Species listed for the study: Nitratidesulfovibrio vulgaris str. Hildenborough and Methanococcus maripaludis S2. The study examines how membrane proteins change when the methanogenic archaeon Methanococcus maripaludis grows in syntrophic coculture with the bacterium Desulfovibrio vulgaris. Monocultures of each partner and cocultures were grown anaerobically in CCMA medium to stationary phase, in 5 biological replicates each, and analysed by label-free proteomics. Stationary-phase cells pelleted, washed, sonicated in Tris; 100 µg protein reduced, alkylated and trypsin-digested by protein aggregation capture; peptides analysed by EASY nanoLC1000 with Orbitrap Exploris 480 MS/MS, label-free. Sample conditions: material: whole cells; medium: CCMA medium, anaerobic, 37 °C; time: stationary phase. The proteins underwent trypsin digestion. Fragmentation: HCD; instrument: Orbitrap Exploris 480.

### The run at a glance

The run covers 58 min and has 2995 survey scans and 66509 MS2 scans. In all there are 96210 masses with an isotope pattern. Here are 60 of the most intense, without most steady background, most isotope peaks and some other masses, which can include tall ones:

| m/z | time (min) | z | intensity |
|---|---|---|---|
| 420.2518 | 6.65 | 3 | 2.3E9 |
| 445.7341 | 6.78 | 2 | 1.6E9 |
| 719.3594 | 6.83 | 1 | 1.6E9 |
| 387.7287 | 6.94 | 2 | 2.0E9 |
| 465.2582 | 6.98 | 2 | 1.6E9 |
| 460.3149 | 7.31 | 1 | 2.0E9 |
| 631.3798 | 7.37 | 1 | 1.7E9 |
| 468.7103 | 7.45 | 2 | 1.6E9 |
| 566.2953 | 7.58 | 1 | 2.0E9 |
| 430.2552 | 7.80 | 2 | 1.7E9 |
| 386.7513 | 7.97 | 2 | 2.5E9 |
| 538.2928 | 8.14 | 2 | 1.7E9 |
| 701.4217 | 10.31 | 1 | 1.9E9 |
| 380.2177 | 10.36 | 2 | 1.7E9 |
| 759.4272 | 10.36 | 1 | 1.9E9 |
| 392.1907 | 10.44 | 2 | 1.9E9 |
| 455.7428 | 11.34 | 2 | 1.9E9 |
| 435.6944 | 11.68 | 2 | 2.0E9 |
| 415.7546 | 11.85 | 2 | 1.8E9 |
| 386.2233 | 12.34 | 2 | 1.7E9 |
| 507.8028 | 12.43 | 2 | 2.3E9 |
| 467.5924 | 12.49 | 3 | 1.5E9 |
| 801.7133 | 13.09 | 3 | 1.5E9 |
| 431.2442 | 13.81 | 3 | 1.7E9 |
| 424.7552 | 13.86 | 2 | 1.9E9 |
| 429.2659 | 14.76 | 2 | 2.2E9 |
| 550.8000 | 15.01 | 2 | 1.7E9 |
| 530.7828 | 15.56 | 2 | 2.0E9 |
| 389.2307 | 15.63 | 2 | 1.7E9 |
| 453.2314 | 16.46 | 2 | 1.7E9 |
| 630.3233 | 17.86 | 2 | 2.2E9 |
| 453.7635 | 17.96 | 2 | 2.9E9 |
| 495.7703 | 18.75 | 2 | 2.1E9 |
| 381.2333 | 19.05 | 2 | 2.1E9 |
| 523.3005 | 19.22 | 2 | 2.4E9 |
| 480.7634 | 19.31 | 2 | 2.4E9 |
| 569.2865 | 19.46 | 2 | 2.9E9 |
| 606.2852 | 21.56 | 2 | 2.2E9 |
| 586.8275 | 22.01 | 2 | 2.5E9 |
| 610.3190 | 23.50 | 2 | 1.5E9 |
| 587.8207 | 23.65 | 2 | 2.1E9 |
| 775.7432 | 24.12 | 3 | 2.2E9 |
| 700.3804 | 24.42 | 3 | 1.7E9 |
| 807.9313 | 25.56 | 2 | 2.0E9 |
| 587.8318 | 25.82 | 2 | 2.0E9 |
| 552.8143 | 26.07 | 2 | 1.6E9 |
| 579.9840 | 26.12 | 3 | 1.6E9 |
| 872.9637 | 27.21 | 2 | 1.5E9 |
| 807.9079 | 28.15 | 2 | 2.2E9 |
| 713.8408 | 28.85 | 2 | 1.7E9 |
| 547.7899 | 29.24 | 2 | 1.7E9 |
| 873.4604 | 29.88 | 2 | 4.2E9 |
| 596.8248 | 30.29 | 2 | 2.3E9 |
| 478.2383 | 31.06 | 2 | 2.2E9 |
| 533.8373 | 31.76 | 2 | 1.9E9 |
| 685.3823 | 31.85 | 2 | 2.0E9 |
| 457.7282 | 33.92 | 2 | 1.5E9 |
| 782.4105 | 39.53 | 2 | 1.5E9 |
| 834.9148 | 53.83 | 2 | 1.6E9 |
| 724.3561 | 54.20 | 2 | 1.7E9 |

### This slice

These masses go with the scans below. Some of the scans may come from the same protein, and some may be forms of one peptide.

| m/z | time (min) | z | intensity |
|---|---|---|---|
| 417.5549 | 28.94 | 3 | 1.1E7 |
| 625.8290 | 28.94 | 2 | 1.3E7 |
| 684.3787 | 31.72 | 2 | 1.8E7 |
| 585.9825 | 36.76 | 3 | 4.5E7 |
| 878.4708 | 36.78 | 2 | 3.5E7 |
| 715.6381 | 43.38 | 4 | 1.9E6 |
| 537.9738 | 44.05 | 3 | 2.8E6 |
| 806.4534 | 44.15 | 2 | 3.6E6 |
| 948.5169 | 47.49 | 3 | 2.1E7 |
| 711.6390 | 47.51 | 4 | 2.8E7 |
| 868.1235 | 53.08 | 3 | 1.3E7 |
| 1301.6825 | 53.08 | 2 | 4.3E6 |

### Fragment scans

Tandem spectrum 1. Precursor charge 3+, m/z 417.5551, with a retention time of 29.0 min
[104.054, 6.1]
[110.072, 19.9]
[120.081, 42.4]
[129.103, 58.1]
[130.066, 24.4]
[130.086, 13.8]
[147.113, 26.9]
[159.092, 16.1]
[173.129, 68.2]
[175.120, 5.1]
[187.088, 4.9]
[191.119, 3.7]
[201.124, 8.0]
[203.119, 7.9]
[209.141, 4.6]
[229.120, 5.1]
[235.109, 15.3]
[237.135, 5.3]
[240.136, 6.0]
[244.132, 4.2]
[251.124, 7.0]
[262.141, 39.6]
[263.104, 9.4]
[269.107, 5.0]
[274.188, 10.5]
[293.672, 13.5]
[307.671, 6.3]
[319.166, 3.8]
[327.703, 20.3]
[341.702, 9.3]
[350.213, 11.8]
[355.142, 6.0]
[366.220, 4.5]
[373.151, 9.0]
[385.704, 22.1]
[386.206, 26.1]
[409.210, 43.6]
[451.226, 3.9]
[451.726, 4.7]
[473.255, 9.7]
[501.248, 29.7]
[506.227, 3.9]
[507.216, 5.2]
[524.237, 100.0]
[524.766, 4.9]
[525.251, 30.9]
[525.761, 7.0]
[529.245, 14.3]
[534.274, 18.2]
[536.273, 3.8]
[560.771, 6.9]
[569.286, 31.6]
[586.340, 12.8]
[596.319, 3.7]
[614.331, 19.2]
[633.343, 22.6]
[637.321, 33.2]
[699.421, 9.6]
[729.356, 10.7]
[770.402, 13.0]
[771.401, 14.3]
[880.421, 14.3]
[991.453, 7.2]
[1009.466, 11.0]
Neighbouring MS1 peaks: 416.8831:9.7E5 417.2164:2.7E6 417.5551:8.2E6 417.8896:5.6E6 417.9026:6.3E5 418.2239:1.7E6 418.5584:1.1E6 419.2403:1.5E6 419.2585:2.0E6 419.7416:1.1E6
Identified fragments: y4 = 524.24, y1-H2O = 129.10, y3 = 409.21, imm(F) = 120.08, y2 = 262.14, y5 = 637.32, y9(2+) = 569.29, KEGW internal = 501.25, y1 = 147.11, b5 = 614.33, imm(W) = 159.09, DF-CO internal = 235.11, y7 = 880.42, y1-NH3 = 130.09, a5 = 586.34, y8 = 1009.47, DF internal = 263.10, EGW internal = 373.15, LD-CO internal = 201.12, y8-H2O = 991.45, y9-NH3(2+) = 560.77, b5(2+) = 307.67, EGW-H2O internal = 355.14, LD internal = 229.12, y2-H2O = 244.13, y4-H2O = 506.23, y5(2+) = 319.17, b5-H2O = 596.32
Matches:
1) IKEGWLDFDK: 0.99
Protein: Large ribosomal subunit protein uL1 (rplA, Q727D0, Nitratidesulfovibrio vulgaris)

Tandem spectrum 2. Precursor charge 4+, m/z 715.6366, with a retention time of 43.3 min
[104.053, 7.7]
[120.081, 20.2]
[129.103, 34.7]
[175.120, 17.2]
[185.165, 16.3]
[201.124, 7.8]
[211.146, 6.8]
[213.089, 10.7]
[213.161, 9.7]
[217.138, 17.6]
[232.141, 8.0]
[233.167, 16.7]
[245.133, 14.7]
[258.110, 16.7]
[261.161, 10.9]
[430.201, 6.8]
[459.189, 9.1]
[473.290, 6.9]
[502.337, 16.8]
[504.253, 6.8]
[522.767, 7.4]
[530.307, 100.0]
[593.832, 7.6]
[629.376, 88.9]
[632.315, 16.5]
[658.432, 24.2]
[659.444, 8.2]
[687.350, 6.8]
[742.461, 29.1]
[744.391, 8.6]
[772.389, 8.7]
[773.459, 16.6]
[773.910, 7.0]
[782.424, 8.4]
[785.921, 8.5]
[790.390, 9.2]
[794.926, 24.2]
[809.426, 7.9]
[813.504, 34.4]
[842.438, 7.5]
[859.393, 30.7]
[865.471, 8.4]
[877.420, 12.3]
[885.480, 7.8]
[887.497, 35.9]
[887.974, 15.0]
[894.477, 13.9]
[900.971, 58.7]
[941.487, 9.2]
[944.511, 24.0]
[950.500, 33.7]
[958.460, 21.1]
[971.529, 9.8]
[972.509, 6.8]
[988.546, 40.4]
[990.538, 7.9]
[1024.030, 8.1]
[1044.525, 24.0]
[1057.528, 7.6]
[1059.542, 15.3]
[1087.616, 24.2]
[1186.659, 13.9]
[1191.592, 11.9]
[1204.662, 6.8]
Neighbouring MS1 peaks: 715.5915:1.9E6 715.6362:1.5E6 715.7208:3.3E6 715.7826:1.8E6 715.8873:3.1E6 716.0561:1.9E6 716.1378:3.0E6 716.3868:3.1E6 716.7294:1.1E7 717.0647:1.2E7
Identified fragments: y5 = 530.31, y6 = 629.38, b16(2+) = 900.97, y8 = 813.50, b17(2+) = 950.50, y7 = 742.46, b14(2+) = 794.93, imm(F) = 120.08, y1 = 175.12, LV-CO internal = 185.17, b19(2+) = 1059.54, PD internal = 213.09, LV internal = 213.16, b17-H2O(2+) = 941.49, b13(2+) = 744.39, b14-H2O(2+) = 785.92, b18(2+) = 1024.03, y2 = 232.14, imm(M) = 104.05, b7 = 842.44, y4 = 473.29
Matches:
1) IKEGWLDFDKAIATPDVM[+15.9949]ALVGQIGR: 0.90
Protein: Large ribosomal subunit protein uL1 (rplA, Q727D0, Nitratidesulfovibrio vulgaris)
Probably mixed in: MLVDDLGDVVVTNDGVTILR (3+), giving b2 = 245.13, y4 = 502.34, y6 = 658.43, y7 = 773.46, b8 = 859.39, y8 = 887.50, b9 = 958.46, y9 = 988.55, b10 = 1057.53, y10 = 1087.62

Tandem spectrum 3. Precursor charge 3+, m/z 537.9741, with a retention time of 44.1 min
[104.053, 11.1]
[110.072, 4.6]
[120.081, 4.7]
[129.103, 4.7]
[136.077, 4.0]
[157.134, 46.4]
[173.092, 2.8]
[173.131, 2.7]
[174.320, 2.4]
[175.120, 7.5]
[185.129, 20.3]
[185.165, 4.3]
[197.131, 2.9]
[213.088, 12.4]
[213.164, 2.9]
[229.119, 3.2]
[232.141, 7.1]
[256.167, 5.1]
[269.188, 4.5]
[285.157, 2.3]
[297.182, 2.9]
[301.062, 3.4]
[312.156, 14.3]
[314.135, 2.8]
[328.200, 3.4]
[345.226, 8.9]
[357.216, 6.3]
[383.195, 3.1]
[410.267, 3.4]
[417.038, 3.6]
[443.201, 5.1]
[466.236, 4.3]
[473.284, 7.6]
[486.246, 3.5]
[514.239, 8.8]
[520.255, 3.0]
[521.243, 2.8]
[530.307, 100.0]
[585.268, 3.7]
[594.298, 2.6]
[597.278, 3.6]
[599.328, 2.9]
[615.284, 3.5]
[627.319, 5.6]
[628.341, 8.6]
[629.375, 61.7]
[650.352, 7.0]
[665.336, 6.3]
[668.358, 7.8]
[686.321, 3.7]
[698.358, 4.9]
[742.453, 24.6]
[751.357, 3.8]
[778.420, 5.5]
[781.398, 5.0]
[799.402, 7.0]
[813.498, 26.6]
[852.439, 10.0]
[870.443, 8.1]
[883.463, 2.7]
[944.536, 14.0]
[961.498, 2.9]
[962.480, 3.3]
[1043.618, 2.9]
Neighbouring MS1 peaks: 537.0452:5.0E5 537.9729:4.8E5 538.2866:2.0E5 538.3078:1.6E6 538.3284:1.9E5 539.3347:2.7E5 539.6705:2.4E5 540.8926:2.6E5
Relative to scan 2, this peptide measures about 1247.62 Da lighter. The peaks in common include scan 2's y1, y2, y4, y5, y6, y7 and y8.
Identified fragments: y5 = 530.31, y6 = 629.38, a2 = 157.13, y8 = 813.50, y7 = 742.45, b2 = 185.13, PDV internal = 312.16, y9 = 944.54, PD internal = 213.09, imm(M) = 104.05, b9-H2O = 852.44, y3 = 345.23, PDVMA internal = 514.24, y12(2+) = 628.34, b9 = 870.44, b7 = 668.36, y4 = 473.28, y1 = 175.12, y2 = 232.14, b8 = 799.40, b7-H2O = 650.35, b4 = 357.22, PDVMAL internal = 627.32, b3 = 256.17, b8-H2O = 781.40, y3-NH3 = 328.20, y10 = 1043.62, AT internal = 173.09, TPD internal = 314.14, VGQ internal = 285.16
Matches:
1) AIATPDVMALVGQIGR: 0.99
Protein: Large ribosomal subunit protein uL1 (rplA, Q727D0, Nitratidesulfovibrio vulgaris)

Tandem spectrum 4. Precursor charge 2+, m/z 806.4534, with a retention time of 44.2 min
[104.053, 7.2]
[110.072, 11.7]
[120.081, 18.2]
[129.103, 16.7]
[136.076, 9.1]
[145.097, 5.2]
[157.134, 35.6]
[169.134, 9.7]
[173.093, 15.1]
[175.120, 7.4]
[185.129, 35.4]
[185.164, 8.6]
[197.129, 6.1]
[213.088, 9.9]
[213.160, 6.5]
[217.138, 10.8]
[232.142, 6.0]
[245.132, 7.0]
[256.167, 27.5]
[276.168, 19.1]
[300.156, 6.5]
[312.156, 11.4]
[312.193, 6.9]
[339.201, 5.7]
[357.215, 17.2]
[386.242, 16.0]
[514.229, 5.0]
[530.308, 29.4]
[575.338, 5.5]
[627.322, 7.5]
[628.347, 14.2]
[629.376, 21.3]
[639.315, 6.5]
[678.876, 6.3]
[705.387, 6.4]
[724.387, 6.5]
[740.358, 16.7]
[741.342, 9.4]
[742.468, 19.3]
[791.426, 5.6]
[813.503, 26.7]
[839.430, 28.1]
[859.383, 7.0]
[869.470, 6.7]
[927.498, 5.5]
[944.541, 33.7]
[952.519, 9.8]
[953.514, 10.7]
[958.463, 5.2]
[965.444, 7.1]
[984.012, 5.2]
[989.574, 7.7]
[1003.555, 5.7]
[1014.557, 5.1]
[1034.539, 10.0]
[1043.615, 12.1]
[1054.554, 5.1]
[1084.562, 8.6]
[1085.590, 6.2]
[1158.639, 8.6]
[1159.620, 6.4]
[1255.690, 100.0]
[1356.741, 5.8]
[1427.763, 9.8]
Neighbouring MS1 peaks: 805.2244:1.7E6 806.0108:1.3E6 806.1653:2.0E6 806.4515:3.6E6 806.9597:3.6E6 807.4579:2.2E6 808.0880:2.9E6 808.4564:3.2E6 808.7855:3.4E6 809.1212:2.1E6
Same neutral mass as scan 3, in a different charge state and at about the same time. The peaks in common include that scan's y2, y5, y6, y7, y8, y9, y10 and y12(2+).
Identified fragments: y12 = 1255.69, a2 = 157.13, b2 = 185.13, y9 = 944.54, y5 = 530.31, b3 = 256.17, y8 = 813.50, y6 = 629.38, y7 = 742.47, b4 = 357.22, AT internal = 173.09, y12(2+) = 628.35, y10 = 1043.62, PDV internal = 312.16, PD internal = 213.09, y14 = 1427.76, LV-CO internal = 185.16, y11 = 1158.64, PDVMAL internal = 627.32, y1 = 175.12, imm(M) = 104.05, LV internal = 213.16, y14-H2O(2+) = 705.39, y13(2+) = 678.88, y2 = 232.14, y13 = 1356.74, b4-H2O = 339.20, AT-CO internal = 145.10
Matches:
1) AIATPDVMALVGQIGR: 0.99
Protein: Large ribosomal subunit protein uL1 (rplA, Q727D0, Nitratidesulfovibrio vulgaris)

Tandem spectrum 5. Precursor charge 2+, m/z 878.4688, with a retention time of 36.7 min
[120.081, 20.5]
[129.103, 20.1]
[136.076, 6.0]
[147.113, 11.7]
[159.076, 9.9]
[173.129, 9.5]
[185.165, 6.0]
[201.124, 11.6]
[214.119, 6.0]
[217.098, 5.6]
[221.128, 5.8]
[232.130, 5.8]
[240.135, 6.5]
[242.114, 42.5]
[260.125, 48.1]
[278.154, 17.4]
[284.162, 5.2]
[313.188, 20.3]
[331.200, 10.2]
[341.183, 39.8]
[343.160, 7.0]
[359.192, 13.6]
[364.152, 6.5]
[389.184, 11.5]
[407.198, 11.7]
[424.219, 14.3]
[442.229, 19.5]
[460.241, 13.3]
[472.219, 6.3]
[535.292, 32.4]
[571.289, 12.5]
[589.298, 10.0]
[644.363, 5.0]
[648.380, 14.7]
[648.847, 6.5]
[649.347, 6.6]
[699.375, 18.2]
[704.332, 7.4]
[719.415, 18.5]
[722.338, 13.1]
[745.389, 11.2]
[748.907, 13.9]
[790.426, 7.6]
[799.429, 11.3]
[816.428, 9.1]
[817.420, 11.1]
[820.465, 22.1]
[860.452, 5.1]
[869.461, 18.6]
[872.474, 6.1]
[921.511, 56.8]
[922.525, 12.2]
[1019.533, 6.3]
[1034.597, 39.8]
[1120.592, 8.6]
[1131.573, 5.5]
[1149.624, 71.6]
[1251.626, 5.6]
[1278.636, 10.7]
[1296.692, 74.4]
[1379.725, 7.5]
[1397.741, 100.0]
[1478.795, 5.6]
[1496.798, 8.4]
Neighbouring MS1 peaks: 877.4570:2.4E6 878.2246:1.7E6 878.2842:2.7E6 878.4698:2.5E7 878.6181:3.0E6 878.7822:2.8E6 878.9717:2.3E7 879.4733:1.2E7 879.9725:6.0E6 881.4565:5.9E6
Identified fragments: y12 = 1397.74, y11 = 1296.69, y10 = 1149.62, y8 = 921.51, b3 = 260.13, b3-H2O = 242.11, b4-H2O = 341.18, y9 = 1034.60, y4 = 535.29, y7 = 820.47, imm(F) = 120.08, y1-H2O = 129.10, b5-H2O = 442.23, prec-H2O(2+) = 869.46, y6 = 719.42, y12(2+) = 699.38, y2 = 278.15, y5 = 648.38, y13(2+) = 748.91, b4 = 359.19, b5 = 460.24, b7 = 722.34, y1 = 147.11, y3 = 407.20, TV internal = 201.12, y3-H2O = 389.18, y14(2+) = 799.43, b8-H2O = 817.42, a4 = 331.20, b6-H2O = 589.30, b2 = 159.08, TV-CO internal = 173.13, y13 = 1496.80, y14-H2O(2+) = 790.43, y12-H2O = 1379.73, b7-H2O = 704.33, y11(2+) isotope = 649.35, TFD internal = 364.15, y11(2+) = 648.85, a3 = 232.13
Matches:
1) TGTVTFDITTAIKEMK: 0.99
Protein: Large ribosomal subunit protein uL1 (rplA, Q727D0, Nitratidesulfovibrio vulgaris)

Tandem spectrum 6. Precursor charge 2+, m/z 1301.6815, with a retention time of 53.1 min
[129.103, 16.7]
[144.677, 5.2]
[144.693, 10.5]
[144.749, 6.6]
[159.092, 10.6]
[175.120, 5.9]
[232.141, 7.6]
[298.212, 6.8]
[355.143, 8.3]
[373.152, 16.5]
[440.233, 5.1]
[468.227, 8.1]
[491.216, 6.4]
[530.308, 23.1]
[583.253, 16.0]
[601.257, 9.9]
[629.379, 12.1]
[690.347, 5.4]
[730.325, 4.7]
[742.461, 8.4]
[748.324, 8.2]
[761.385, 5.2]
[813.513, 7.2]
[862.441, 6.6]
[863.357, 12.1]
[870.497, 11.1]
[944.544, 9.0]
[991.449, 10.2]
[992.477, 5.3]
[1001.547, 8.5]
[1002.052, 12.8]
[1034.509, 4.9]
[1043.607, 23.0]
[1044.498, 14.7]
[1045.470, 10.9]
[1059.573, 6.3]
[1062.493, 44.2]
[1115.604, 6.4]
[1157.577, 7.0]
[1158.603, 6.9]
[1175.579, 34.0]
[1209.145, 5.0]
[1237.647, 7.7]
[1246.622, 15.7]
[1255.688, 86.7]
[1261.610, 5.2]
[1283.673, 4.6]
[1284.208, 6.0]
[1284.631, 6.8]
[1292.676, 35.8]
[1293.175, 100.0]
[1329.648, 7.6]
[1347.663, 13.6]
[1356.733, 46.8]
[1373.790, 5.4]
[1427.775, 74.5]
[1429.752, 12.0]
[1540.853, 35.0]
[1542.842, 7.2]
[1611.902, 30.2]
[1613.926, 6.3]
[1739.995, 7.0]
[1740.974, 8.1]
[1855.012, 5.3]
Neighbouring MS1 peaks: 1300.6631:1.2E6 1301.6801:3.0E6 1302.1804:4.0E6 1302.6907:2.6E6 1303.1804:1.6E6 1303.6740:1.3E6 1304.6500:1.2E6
Against scan 3, this peptide measures about 990.45 Da heavier. Recurring here: scan 3's y1, y2, y5, y6, y7, y9 and y10. Shifted by that mass: that scan's b2 to 1175.58 (b10 here), b3 to 1246.62 (b11 here), b4 to 1347.66 (b12 here).
Identified fragments: prec-NH3(2+) = 1293.18, y12 = 1255.69, y14 = 1427.78, y13 = 1356.73, b9 = 1062.49, prec-H2O(2+) = 1292.68, y15 = 1540.85, b10 = 1175.58, y16 = 1611.90, y5 = 530.31, y10 = 1043.61, b3 = 373.15, b5-H2O = 583.25, b11 = 1246.62, b9-H2O = 1044.50, b12 = 1347.66, y19(2+) isotope = 1002.05, y6 = 629.38, b7 = 863.36, y17(2+) = 870.50, b9-NH3 = 1045.47, imm(W) = 159.09, b8 = 991.45, b5 = 601.26, y9 = 944.54, y19(2+) = 1001.55, y7 = 742.46, b3-H2O = 355.14, b6 = 748.32, b4-H2O = 468.23, b12-H2O = 1329.65, y2 = 232.14, y17 = 1740.00, b10-H2O = 1157.58, LDFD internal = 491.22, y21(2+) = 1115.60, y1 = 175.12, y18 = 1855.01, b6-H2O = 730.33
Matches:
1) EGWLDFDKAIATPDVMALVGQIGR: 0.99
Protein: Large ribosomal subunit protein uL1 (rplA, Q727D0, Nitratidesulfovibrio vulgaris)

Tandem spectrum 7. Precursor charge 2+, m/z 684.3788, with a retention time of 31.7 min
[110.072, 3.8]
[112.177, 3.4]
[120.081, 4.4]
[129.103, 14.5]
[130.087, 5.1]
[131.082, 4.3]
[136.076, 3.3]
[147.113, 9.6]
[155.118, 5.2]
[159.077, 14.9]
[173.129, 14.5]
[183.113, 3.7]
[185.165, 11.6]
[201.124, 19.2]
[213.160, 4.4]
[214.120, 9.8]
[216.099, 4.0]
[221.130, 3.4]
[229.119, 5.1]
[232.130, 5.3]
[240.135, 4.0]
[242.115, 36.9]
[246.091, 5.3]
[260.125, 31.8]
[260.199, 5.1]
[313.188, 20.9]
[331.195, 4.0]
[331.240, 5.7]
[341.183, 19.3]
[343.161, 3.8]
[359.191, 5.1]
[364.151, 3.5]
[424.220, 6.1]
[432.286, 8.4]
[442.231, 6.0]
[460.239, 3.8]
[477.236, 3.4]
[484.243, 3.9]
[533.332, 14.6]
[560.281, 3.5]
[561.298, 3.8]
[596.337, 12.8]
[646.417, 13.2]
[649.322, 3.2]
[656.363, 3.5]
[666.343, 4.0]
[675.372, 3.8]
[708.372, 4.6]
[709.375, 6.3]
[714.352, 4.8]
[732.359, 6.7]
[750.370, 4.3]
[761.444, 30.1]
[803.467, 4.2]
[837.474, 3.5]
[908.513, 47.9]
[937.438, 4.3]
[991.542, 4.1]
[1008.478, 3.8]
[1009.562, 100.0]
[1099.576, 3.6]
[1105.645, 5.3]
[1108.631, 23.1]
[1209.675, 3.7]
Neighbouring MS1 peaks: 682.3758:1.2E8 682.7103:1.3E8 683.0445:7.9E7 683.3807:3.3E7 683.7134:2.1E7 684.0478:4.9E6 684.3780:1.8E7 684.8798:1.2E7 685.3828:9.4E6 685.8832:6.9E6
Relative to scan 5, this peptide measures about 388.18 Da lighter. Shared peaks include scan 5's b2, b3, b4, b5 and y1. Shifted by that mass: scan 5's y5 to 260.20 (y2 here), y6 to 331.24 (y3 here), y7 to 432.29 (y4 here), y8 to 533.33 (y5 here), y9 to 646.42 (y6 here).
Identified fragments: y9 = 1009.56, y8 = 908.51, b3-H2O = 242.12, b3 = 260.13, y7 = 761.44, y10 = 1108.63, b4-H2O = 341.18, TV internal = 201.12, b2 = 159.08, y5 = 533.33, TV-CO internal = 173.13, y1-H2O = 129.10, y6 = 646.42, y11-H2O(2+) = 596.34, y1 = 147.11, y4 = 432.29, b5-H2O = 442.23, y3 = 331.24, a3 = 232.13, y1-NH3 = 130.09, y2 = 260.20, DI internal = 229.12, b4 = 359.19, imm(F) = 120.08, a2 = 131.08, y9-H2O = 991.54, b5 = 460.24, prec-H2O(2+) = 675.37, TV-H2O internal = 183.11, y11 = 1209.68, TFD internal = 364.15, TFDI internal = 477.24
Matches:
1) TGTVTFDITTAIK: 0.99
Protein: Large ribosomal subunit protein uL1 (rplA, Q727D0, Nitratidesulfovibrio vulgaris)

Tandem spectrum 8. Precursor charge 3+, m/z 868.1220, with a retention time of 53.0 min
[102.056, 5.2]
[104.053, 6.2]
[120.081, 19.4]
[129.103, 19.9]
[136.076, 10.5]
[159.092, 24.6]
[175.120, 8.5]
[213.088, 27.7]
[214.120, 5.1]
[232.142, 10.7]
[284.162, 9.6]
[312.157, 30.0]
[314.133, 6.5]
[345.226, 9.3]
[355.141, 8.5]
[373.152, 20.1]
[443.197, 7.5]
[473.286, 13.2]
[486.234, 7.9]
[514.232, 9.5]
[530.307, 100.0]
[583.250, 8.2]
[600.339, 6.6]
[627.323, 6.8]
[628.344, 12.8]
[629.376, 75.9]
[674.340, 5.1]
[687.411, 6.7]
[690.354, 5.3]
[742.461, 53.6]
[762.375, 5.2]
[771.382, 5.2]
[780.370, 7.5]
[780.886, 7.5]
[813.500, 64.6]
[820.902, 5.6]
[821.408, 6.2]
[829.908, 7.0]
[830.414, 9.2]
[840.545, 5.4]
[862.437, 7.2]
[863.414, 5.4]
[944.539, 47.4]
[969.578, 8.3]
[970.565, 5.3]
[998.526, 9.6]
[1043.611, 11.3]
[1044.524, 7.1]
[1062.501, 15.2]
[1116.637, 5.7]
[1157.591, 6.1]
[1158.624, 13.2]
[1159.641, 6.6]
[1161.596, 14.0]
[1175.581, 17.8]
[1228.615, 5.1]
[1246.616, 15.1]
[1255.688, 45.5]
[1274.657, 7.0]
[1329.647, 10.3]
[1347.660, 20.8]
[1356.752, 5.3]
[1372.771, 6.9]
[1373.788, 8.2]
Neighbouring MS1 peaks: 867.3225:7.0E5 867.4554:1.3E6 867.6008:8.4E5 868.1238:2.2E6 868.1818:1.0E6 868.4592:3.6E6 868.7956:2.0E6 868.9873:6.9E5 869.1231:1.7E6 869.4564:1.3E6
Same neutral mass as scan 6, in a different charge state and at about the same time. Shared peaks include scan 6's y1, y2, y5, y6, y7, y9, y10 and y12.
Identified fragments: y5 = 530.31, y6 = 629.38, y8 = 813.50, y7 = 742.46, y9 = 944.54, y12 = 1255.69, PDV internal = 312.16, PD internal = 213.09, imm(W) = 159.09, b12 = 1347.66, b3 = 373.15, imm(F) = 120.08, b10 = 1175.58, b9 = 1062.50, b11 = 1246.62, y4 = 473.29, y11 = 1158.62, y12(2+) = 628.34, y10 = 1043.61, y2 = 232.14, b12-H2O = 1329.65, PDVMA internal = 514.23, y3 = 345.23, b15(2+) isotope = 830.41, b3-H2O = 355.14, y1 = 175.12, b5-H2O = 583.25, b4 = 486.23, b14(2+) = 780.37, PDVM internal = 443.20, prec-NH3(3+) = 862.44, b15(2+) = 829.91, PDVMAL internal = 627.32, b15-H2O(2+) isotope = 821.41, imm(M) = 104.05, b15-H2O(2+) = 820.90, a1 = 102.06, b11-H2O = 1228.62, b12(2+) = 674.34
Matches:
1) EGWLDFDKAIATPDVMALVGQIGR: 0.99
Protein: Large ribosomal subunit protein uL1 (rplA, Q727D0, Nitratidesulfovibrio vulgaris)

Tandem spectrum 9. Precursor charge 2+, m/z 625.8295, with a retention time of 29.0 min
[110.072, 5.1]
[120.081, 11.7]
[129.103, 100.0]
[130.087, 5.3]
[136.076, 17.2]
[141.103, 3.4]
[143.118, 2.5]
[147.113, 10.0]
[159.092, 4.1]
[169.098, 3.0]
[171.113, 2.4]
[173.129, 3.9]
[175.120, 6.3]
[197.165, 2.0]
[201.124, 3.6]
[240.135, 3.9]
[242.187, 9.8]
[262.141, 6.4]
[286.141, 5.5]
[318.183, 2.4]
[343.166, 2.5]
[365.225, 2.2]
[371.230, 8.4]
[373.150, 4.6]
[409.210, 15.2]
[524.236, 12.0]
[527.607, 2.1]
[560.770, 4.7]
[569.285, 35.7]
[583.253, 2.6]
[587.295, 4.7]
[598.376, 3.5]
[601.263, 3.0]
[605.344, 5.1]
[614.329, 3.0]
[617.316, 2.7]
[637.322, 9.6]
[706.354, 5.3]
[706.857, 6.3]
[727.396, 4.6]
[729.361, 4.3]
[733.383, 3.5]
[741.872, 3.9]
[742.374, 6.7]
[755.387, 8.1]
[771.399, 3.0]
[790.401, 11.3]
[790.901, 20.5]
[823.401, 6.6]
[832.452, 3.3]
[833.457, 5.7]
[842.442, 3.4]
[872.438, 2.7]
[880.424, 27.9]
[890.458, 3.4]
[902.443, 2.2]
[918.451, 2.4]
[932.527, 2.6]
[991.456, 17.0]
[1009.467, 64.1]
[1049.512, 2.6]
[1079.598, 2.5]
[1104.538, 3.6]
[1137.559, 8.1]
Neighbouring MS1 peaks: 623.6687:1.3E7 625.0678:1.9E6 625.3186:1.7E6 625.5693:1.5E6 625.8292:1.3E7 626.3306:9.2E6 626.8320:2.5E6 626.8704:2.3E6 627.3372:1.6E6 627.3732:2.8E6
Same neutral mass as scan 1, at another charge and at about the same time. Recurring here: scan 1's y1, y2, y3, y4, y5, y7, y8 and y9(2+).
Identified fragments: y1-H2O = 129.10, y8 = 1009.47, y9(2+) = 569.29, y7 = 880.42, y8-H2O = 991.46, y3 = 409.21, y4 = 524.24, imm(F) = 120.08, y1 = 147.11, b2 = 242.19, y5 = 637.32, b3 = 371.23, y9 = 1137.56, y6 = 823.40, y2 = 262.14, y1-NH3 = 130.09, y9-NH3(2+) = 560.77, EGW internal = 373.15, imm(W) = 159.09, b9 = 1104.54, b7 = 842.44, b5 = 614.33, prec-NH3(2+) = 617.32
Matches:
1) IKEGWLDFDK: 0.99
Protein: Large ribosomal subunit protein uL1 (rplA, Q727D0, Nitratidesulfovibrio vulgaris)
Probably mixed in: ERGPFPAYPASTFAERDLGPYR (4+), giving y1 = 175.12, b5 = 587.30, y5 = 605.34, b7 = 755.39, b8 = 918.45

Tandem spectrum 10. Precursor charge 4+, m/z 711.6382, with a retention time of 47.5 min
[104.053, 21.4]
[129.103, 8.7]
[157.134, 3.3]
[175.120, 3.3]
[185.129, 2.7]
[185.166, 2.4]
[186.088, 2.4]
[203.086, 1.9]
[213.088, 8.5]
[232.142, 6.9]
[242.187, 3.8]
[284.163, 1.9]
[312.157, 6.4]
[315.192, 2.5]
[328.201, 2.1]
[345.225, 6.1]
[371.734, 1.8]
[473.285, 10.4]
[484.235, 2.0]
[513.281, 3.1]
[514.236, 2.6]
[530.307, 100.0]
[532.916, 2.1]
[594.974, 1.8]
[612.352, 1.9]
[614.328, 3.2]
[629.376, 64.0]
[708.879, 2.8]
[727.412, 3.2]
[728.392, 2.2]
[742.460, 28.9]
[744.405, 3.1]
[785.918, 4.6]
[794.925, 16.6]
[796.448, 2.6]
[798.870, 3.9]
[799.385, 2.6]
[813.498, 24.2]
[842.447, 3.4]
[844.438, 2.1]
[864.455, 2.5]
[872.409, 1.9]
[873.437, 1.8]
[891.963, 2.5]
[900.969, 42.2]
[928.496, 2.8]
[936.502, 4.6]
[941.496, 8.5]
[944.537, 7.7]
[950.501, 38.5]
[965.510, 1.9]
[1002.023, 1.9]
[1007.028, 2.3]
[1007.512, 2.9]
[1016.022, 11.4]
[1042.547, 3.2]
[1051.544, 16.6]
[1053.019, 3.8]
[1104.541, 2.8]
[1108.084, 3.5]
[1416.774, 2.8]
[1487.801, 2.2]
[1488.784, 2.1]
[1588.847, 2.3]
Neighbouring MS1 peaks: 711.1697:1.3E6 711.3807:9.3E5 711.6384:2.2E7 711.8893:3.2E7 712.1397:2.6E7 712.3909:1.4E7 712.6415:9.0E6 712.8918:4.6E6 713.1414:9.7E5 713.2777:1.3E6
Relative to scan 2, this peptide measures about 15.99 Da lighter. The peaks in common include that scan's b17(2+), y1, y2, y4, y5, y6, y7 and y8. Moved by the same mass, divided by the ion's charge: that scan's b18(2+) to 1016.02, b19(2+) to 1051.54.
Identified fragments: y5 = 530.31, y6 = 629.38, b16(2+) = 900.97, b17(2+) = 950.50, y7 = 742.46, y8 = 813.50, imm(M) = 104.05, b14(2+) = 794.93, b19(2+) = 1051.54, b18(2+) = 1016.02, y4 = 473.29, PD internal = 213.09, b17-H2O(2+) = 941.50, y9 = 944.54, y2 = 232.14, PDV internal = 312.16, y3 = 345.23, b14-H2O(2+) = 785.92, b2 = 242.19, b20(2+) = 1108.08, b7 = 842.45, y1 = 175.12, AI-CO internal = 157.13, b19-H2O(2+) = 1042.55, b6 = 727.41, b5 = 614.33, b13(2+) = 744.41, y5-NH3 = 513.28, b18-NH3(2+) = 1007.51, b12(2+) = 708.88, b9 = 1104.54, b12 = 1416.77, AI internal = 185.13, PDVMA internal = 514.24, b16-H2O(2+) = 891.96, y6(2+) = 315.19, GQ internal = 186.09, b14 = 1588.85, b18-H2O(2+) = 1007.03, b13 = 1487.80, y3-NH3 = 328.20, y6-NH3 = 612.35, MA internal = 203.09, y7(2+) = 371.73
Matches:
1) IKEGWLDFDKAIATPDVMALVGQIGR: 0.98
Protein: Large ribosomal subunit protein uL1 (rplA, Q727D0, Nitratidesulfovibrio vulgaris)

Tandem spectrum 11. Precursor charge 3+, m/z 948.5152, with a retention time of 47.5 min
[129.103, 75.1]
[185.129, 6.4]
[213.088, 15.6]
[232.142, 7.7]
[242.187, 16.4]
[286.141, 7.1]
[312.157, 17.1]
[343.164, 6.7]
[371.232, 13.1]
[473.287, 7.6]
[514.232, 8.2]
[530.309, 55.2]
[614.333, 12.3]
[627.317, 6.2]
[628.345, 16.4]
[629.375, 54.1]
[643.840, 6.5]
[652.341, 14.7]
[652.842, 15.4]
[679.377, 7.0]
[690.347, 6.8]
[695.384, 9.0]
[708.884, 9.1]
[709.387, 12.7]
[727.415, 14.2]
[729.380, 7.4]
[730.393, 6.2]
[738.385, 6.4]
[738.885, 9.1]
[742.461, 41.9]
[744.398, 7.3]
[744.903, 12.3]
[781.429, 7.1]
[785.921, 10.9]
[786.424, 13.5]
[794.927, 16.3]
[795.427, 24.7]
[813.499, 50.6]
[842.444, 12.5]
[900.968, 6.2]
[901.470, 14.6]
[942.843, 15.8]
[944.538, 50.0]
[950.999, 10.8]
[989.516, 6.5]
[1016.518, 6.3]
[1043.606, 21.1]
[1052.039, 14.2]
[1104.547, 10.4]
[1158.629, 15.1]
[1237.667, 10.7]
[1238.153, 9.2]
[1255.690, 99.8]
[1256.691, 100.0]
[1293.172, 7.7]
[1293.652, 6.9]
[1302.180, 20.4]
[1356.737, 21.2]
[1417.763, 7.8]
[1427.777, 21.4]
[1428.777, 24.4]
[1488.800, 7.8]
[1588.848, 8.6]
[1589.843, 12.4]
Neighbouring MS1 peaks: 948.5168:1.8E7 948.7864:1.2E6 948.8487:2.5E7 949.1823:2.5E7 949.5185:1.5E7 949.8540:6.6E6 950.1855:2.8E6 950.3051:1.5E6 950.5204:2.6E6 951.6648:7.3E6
Same neutral mass as scan 10, at another charge and at about the same time. The peaks in common include scan 10's b16(2+), y2, y4, y5, y6, y7, y8 and y9.
Identified fragments: y12 isotope = 1256.69, y12 = 1255.69, y5 = 530.31, y6 = 629.38, y8 = 813.50, y9 = 944.54, y7 = 742.46, b14(2+) isotope = 795.43, y14 isotope = 1428.78, y14 = 1427.78, y13 = 1356.74, y10 = 1043.61, PDV internal = 312.16, b2 = 242.19, y12(2+) = 628.35, b14(2+) = 794.93, prec-NH3(3+) = 942.84, PD internal = 213.09, b11(2+) isotope = 652.84, y11 = 1158.63, b11(2+) = 652.34, b6 = 727.42, b14-H2O(2+) isotope = 786.42, b3 = 371.23, b12(2+) isotope = 709.39, b7 = 842.44, b14 isotope = 1589.84, b5 = 614.33, b13(2+) isotope = 744.90, b14-H2O(2+) = 785.92, b9 = 1104.55, b12(2+) = 708.88, b14 = 1588.85, y2 = 232.14, y24-NH3(2+) = 1293.17, y4 = 473.29, b13(2+) = 744.40, b8 = 989.52, AI internal = 185.13, PDVMAL internal = 627.32, b16(2+) = 900.97
Matches:
1) IKEGWLDFDKAIATPDVMALVGQIGR: 0.99
Protein: Large ribosomal subunit protein uL1 (rplA, Q727D0, Nitratidesulfovibrio vulgaris)

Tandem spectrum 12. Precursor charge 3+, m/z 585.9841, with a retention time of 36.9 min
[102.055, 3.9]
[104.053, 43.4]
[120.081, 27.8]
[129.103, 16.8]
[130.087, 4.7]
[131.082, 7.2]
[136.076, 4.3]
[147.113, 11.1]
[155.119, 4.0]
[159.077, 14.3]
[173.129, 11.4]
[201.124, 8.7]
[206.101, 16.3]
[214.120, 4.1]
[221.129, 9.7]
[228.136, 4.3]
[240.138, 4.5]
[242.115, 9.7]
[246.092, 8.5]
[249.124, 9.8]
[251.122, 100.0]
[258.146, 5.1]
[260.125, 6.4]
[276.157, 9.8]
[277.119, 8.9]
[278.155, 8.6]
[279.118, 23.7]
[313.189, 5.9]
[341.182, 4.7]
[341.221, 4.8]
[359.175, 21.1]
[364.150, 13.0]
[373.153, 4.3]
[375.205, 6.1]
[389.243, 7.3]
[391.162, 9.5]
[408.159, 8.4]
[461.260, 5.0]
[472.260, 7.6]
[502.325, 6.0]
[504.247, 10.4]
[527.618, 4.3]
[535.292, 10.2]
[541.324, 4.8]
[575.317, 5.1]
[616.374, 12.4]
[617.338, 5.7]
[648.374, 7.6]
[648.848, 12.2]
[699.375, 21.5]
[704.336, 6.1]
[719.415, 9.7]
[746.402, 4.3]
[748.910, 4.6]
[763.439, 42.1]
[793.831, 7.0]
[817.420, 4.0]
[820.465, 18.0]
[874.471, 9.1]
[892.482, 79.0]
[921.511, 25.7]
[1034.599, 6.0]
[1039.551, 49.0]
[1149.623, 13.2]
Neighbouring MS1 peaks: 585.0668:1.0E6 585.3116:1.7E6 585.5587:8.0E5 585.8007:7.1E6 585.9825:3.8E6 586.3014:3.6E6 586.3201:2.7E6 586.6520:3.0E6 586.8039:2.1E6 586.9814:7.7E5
The same neutral mass as scan 5, at another charge and at about the same time. Recurring here: scan 5's y6, y7, y8, y9, y10, y11(2+), y12(2+) and y13(2+).
Identified fragments: imm(M) = 104.05, imm(F) = 120.08, y8 = 921.51, y12(2+) = 699.38, y7 = 820.47, y1-H2O = 129.10, b2 = 159.08, y10 = 1149.62, TFD internal = 364.15, y11(2+) = 648.85, y1 = 147.11, y4 = 535.29, b3-H2O = 242.12, y6 = 719.42, y2 = 278.16, y5 = 648.37, a2 = 131.08, b3 = 260.13, b7-H2O = 704.34, y9 = 1034.60, GTV internal = 258.15, y10(2+) = 575.32, y8(2+) = 461.26, y1-NH3 = 130.09, b4-H2O = 341.18, y13(2+) = 748.91, GTV-H2O internal = 240.14, b8-H2O = 817.42, imm(E) = 102.06
Matches:
1) TGTVTFDITTAIKEMK: 0.99
Protein: Large ribosomal subunit protein uL1 (rplA, Q727D0, Nitratidesulfovibrio vulgaris)
Probably mixed in: MFEFNLIEK (2+), giving y2 = 276.16, b2 = 279.12, y3 = 389.24, b3 = 408.16, y4 = 502.33, y5 = 616.37, y6 = 763.44, y7 = 892.48, y8 = 1039.55

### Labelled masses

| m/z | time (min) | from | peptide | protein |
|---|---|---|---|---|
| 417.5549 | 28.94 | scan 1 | IKEGWLDFDK | rplA |
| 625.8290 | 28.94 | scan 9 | IKEGWLDFDK | rplA |
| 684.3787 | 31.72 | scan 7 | TGTVTFDITTAIK | rplA |
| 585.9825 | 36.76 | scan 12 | TGTVTFDITTAIKEMK | rplA |
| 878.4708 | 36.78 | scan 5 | TGTVTFDITTAIKEMK | rplA |
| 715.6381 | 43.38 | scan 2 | IKEGWLDFDKAIATPDVM[+15.9949]ALVGQIGR | rplA |
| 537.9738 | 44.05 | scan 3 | AIATPDVMALVGQIGR | rplA |
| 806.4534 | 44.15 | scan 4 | AIATPDVMALVGQIGR | rplA |
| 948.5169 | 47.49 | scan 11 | IKEGWLDFDKAIATPDVMALVGQIGR | rplA |
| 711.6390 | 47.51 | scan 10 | IKEGWLDFDKAIATPDVMALVGQIGR | rplA |
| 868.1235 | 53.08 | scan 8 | EGWLDFDKAIATPDVMALVGQIGR | rplA |
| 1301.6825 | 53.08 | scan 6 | EGWLDFDKAIATPDVMALVGQIGR | rplA |

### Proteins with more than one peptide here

- Scans 1, 2, 3, 4, 5, 6, 7, 8, 9, 10, 11 and 12: 6 peptides of Large ribosomal subunit protein uL1 (rplA, Q727D0, Nitratidesulfovibrio vulgaris). These scans cover residues 104-129 and 142-157 of its 235 residues.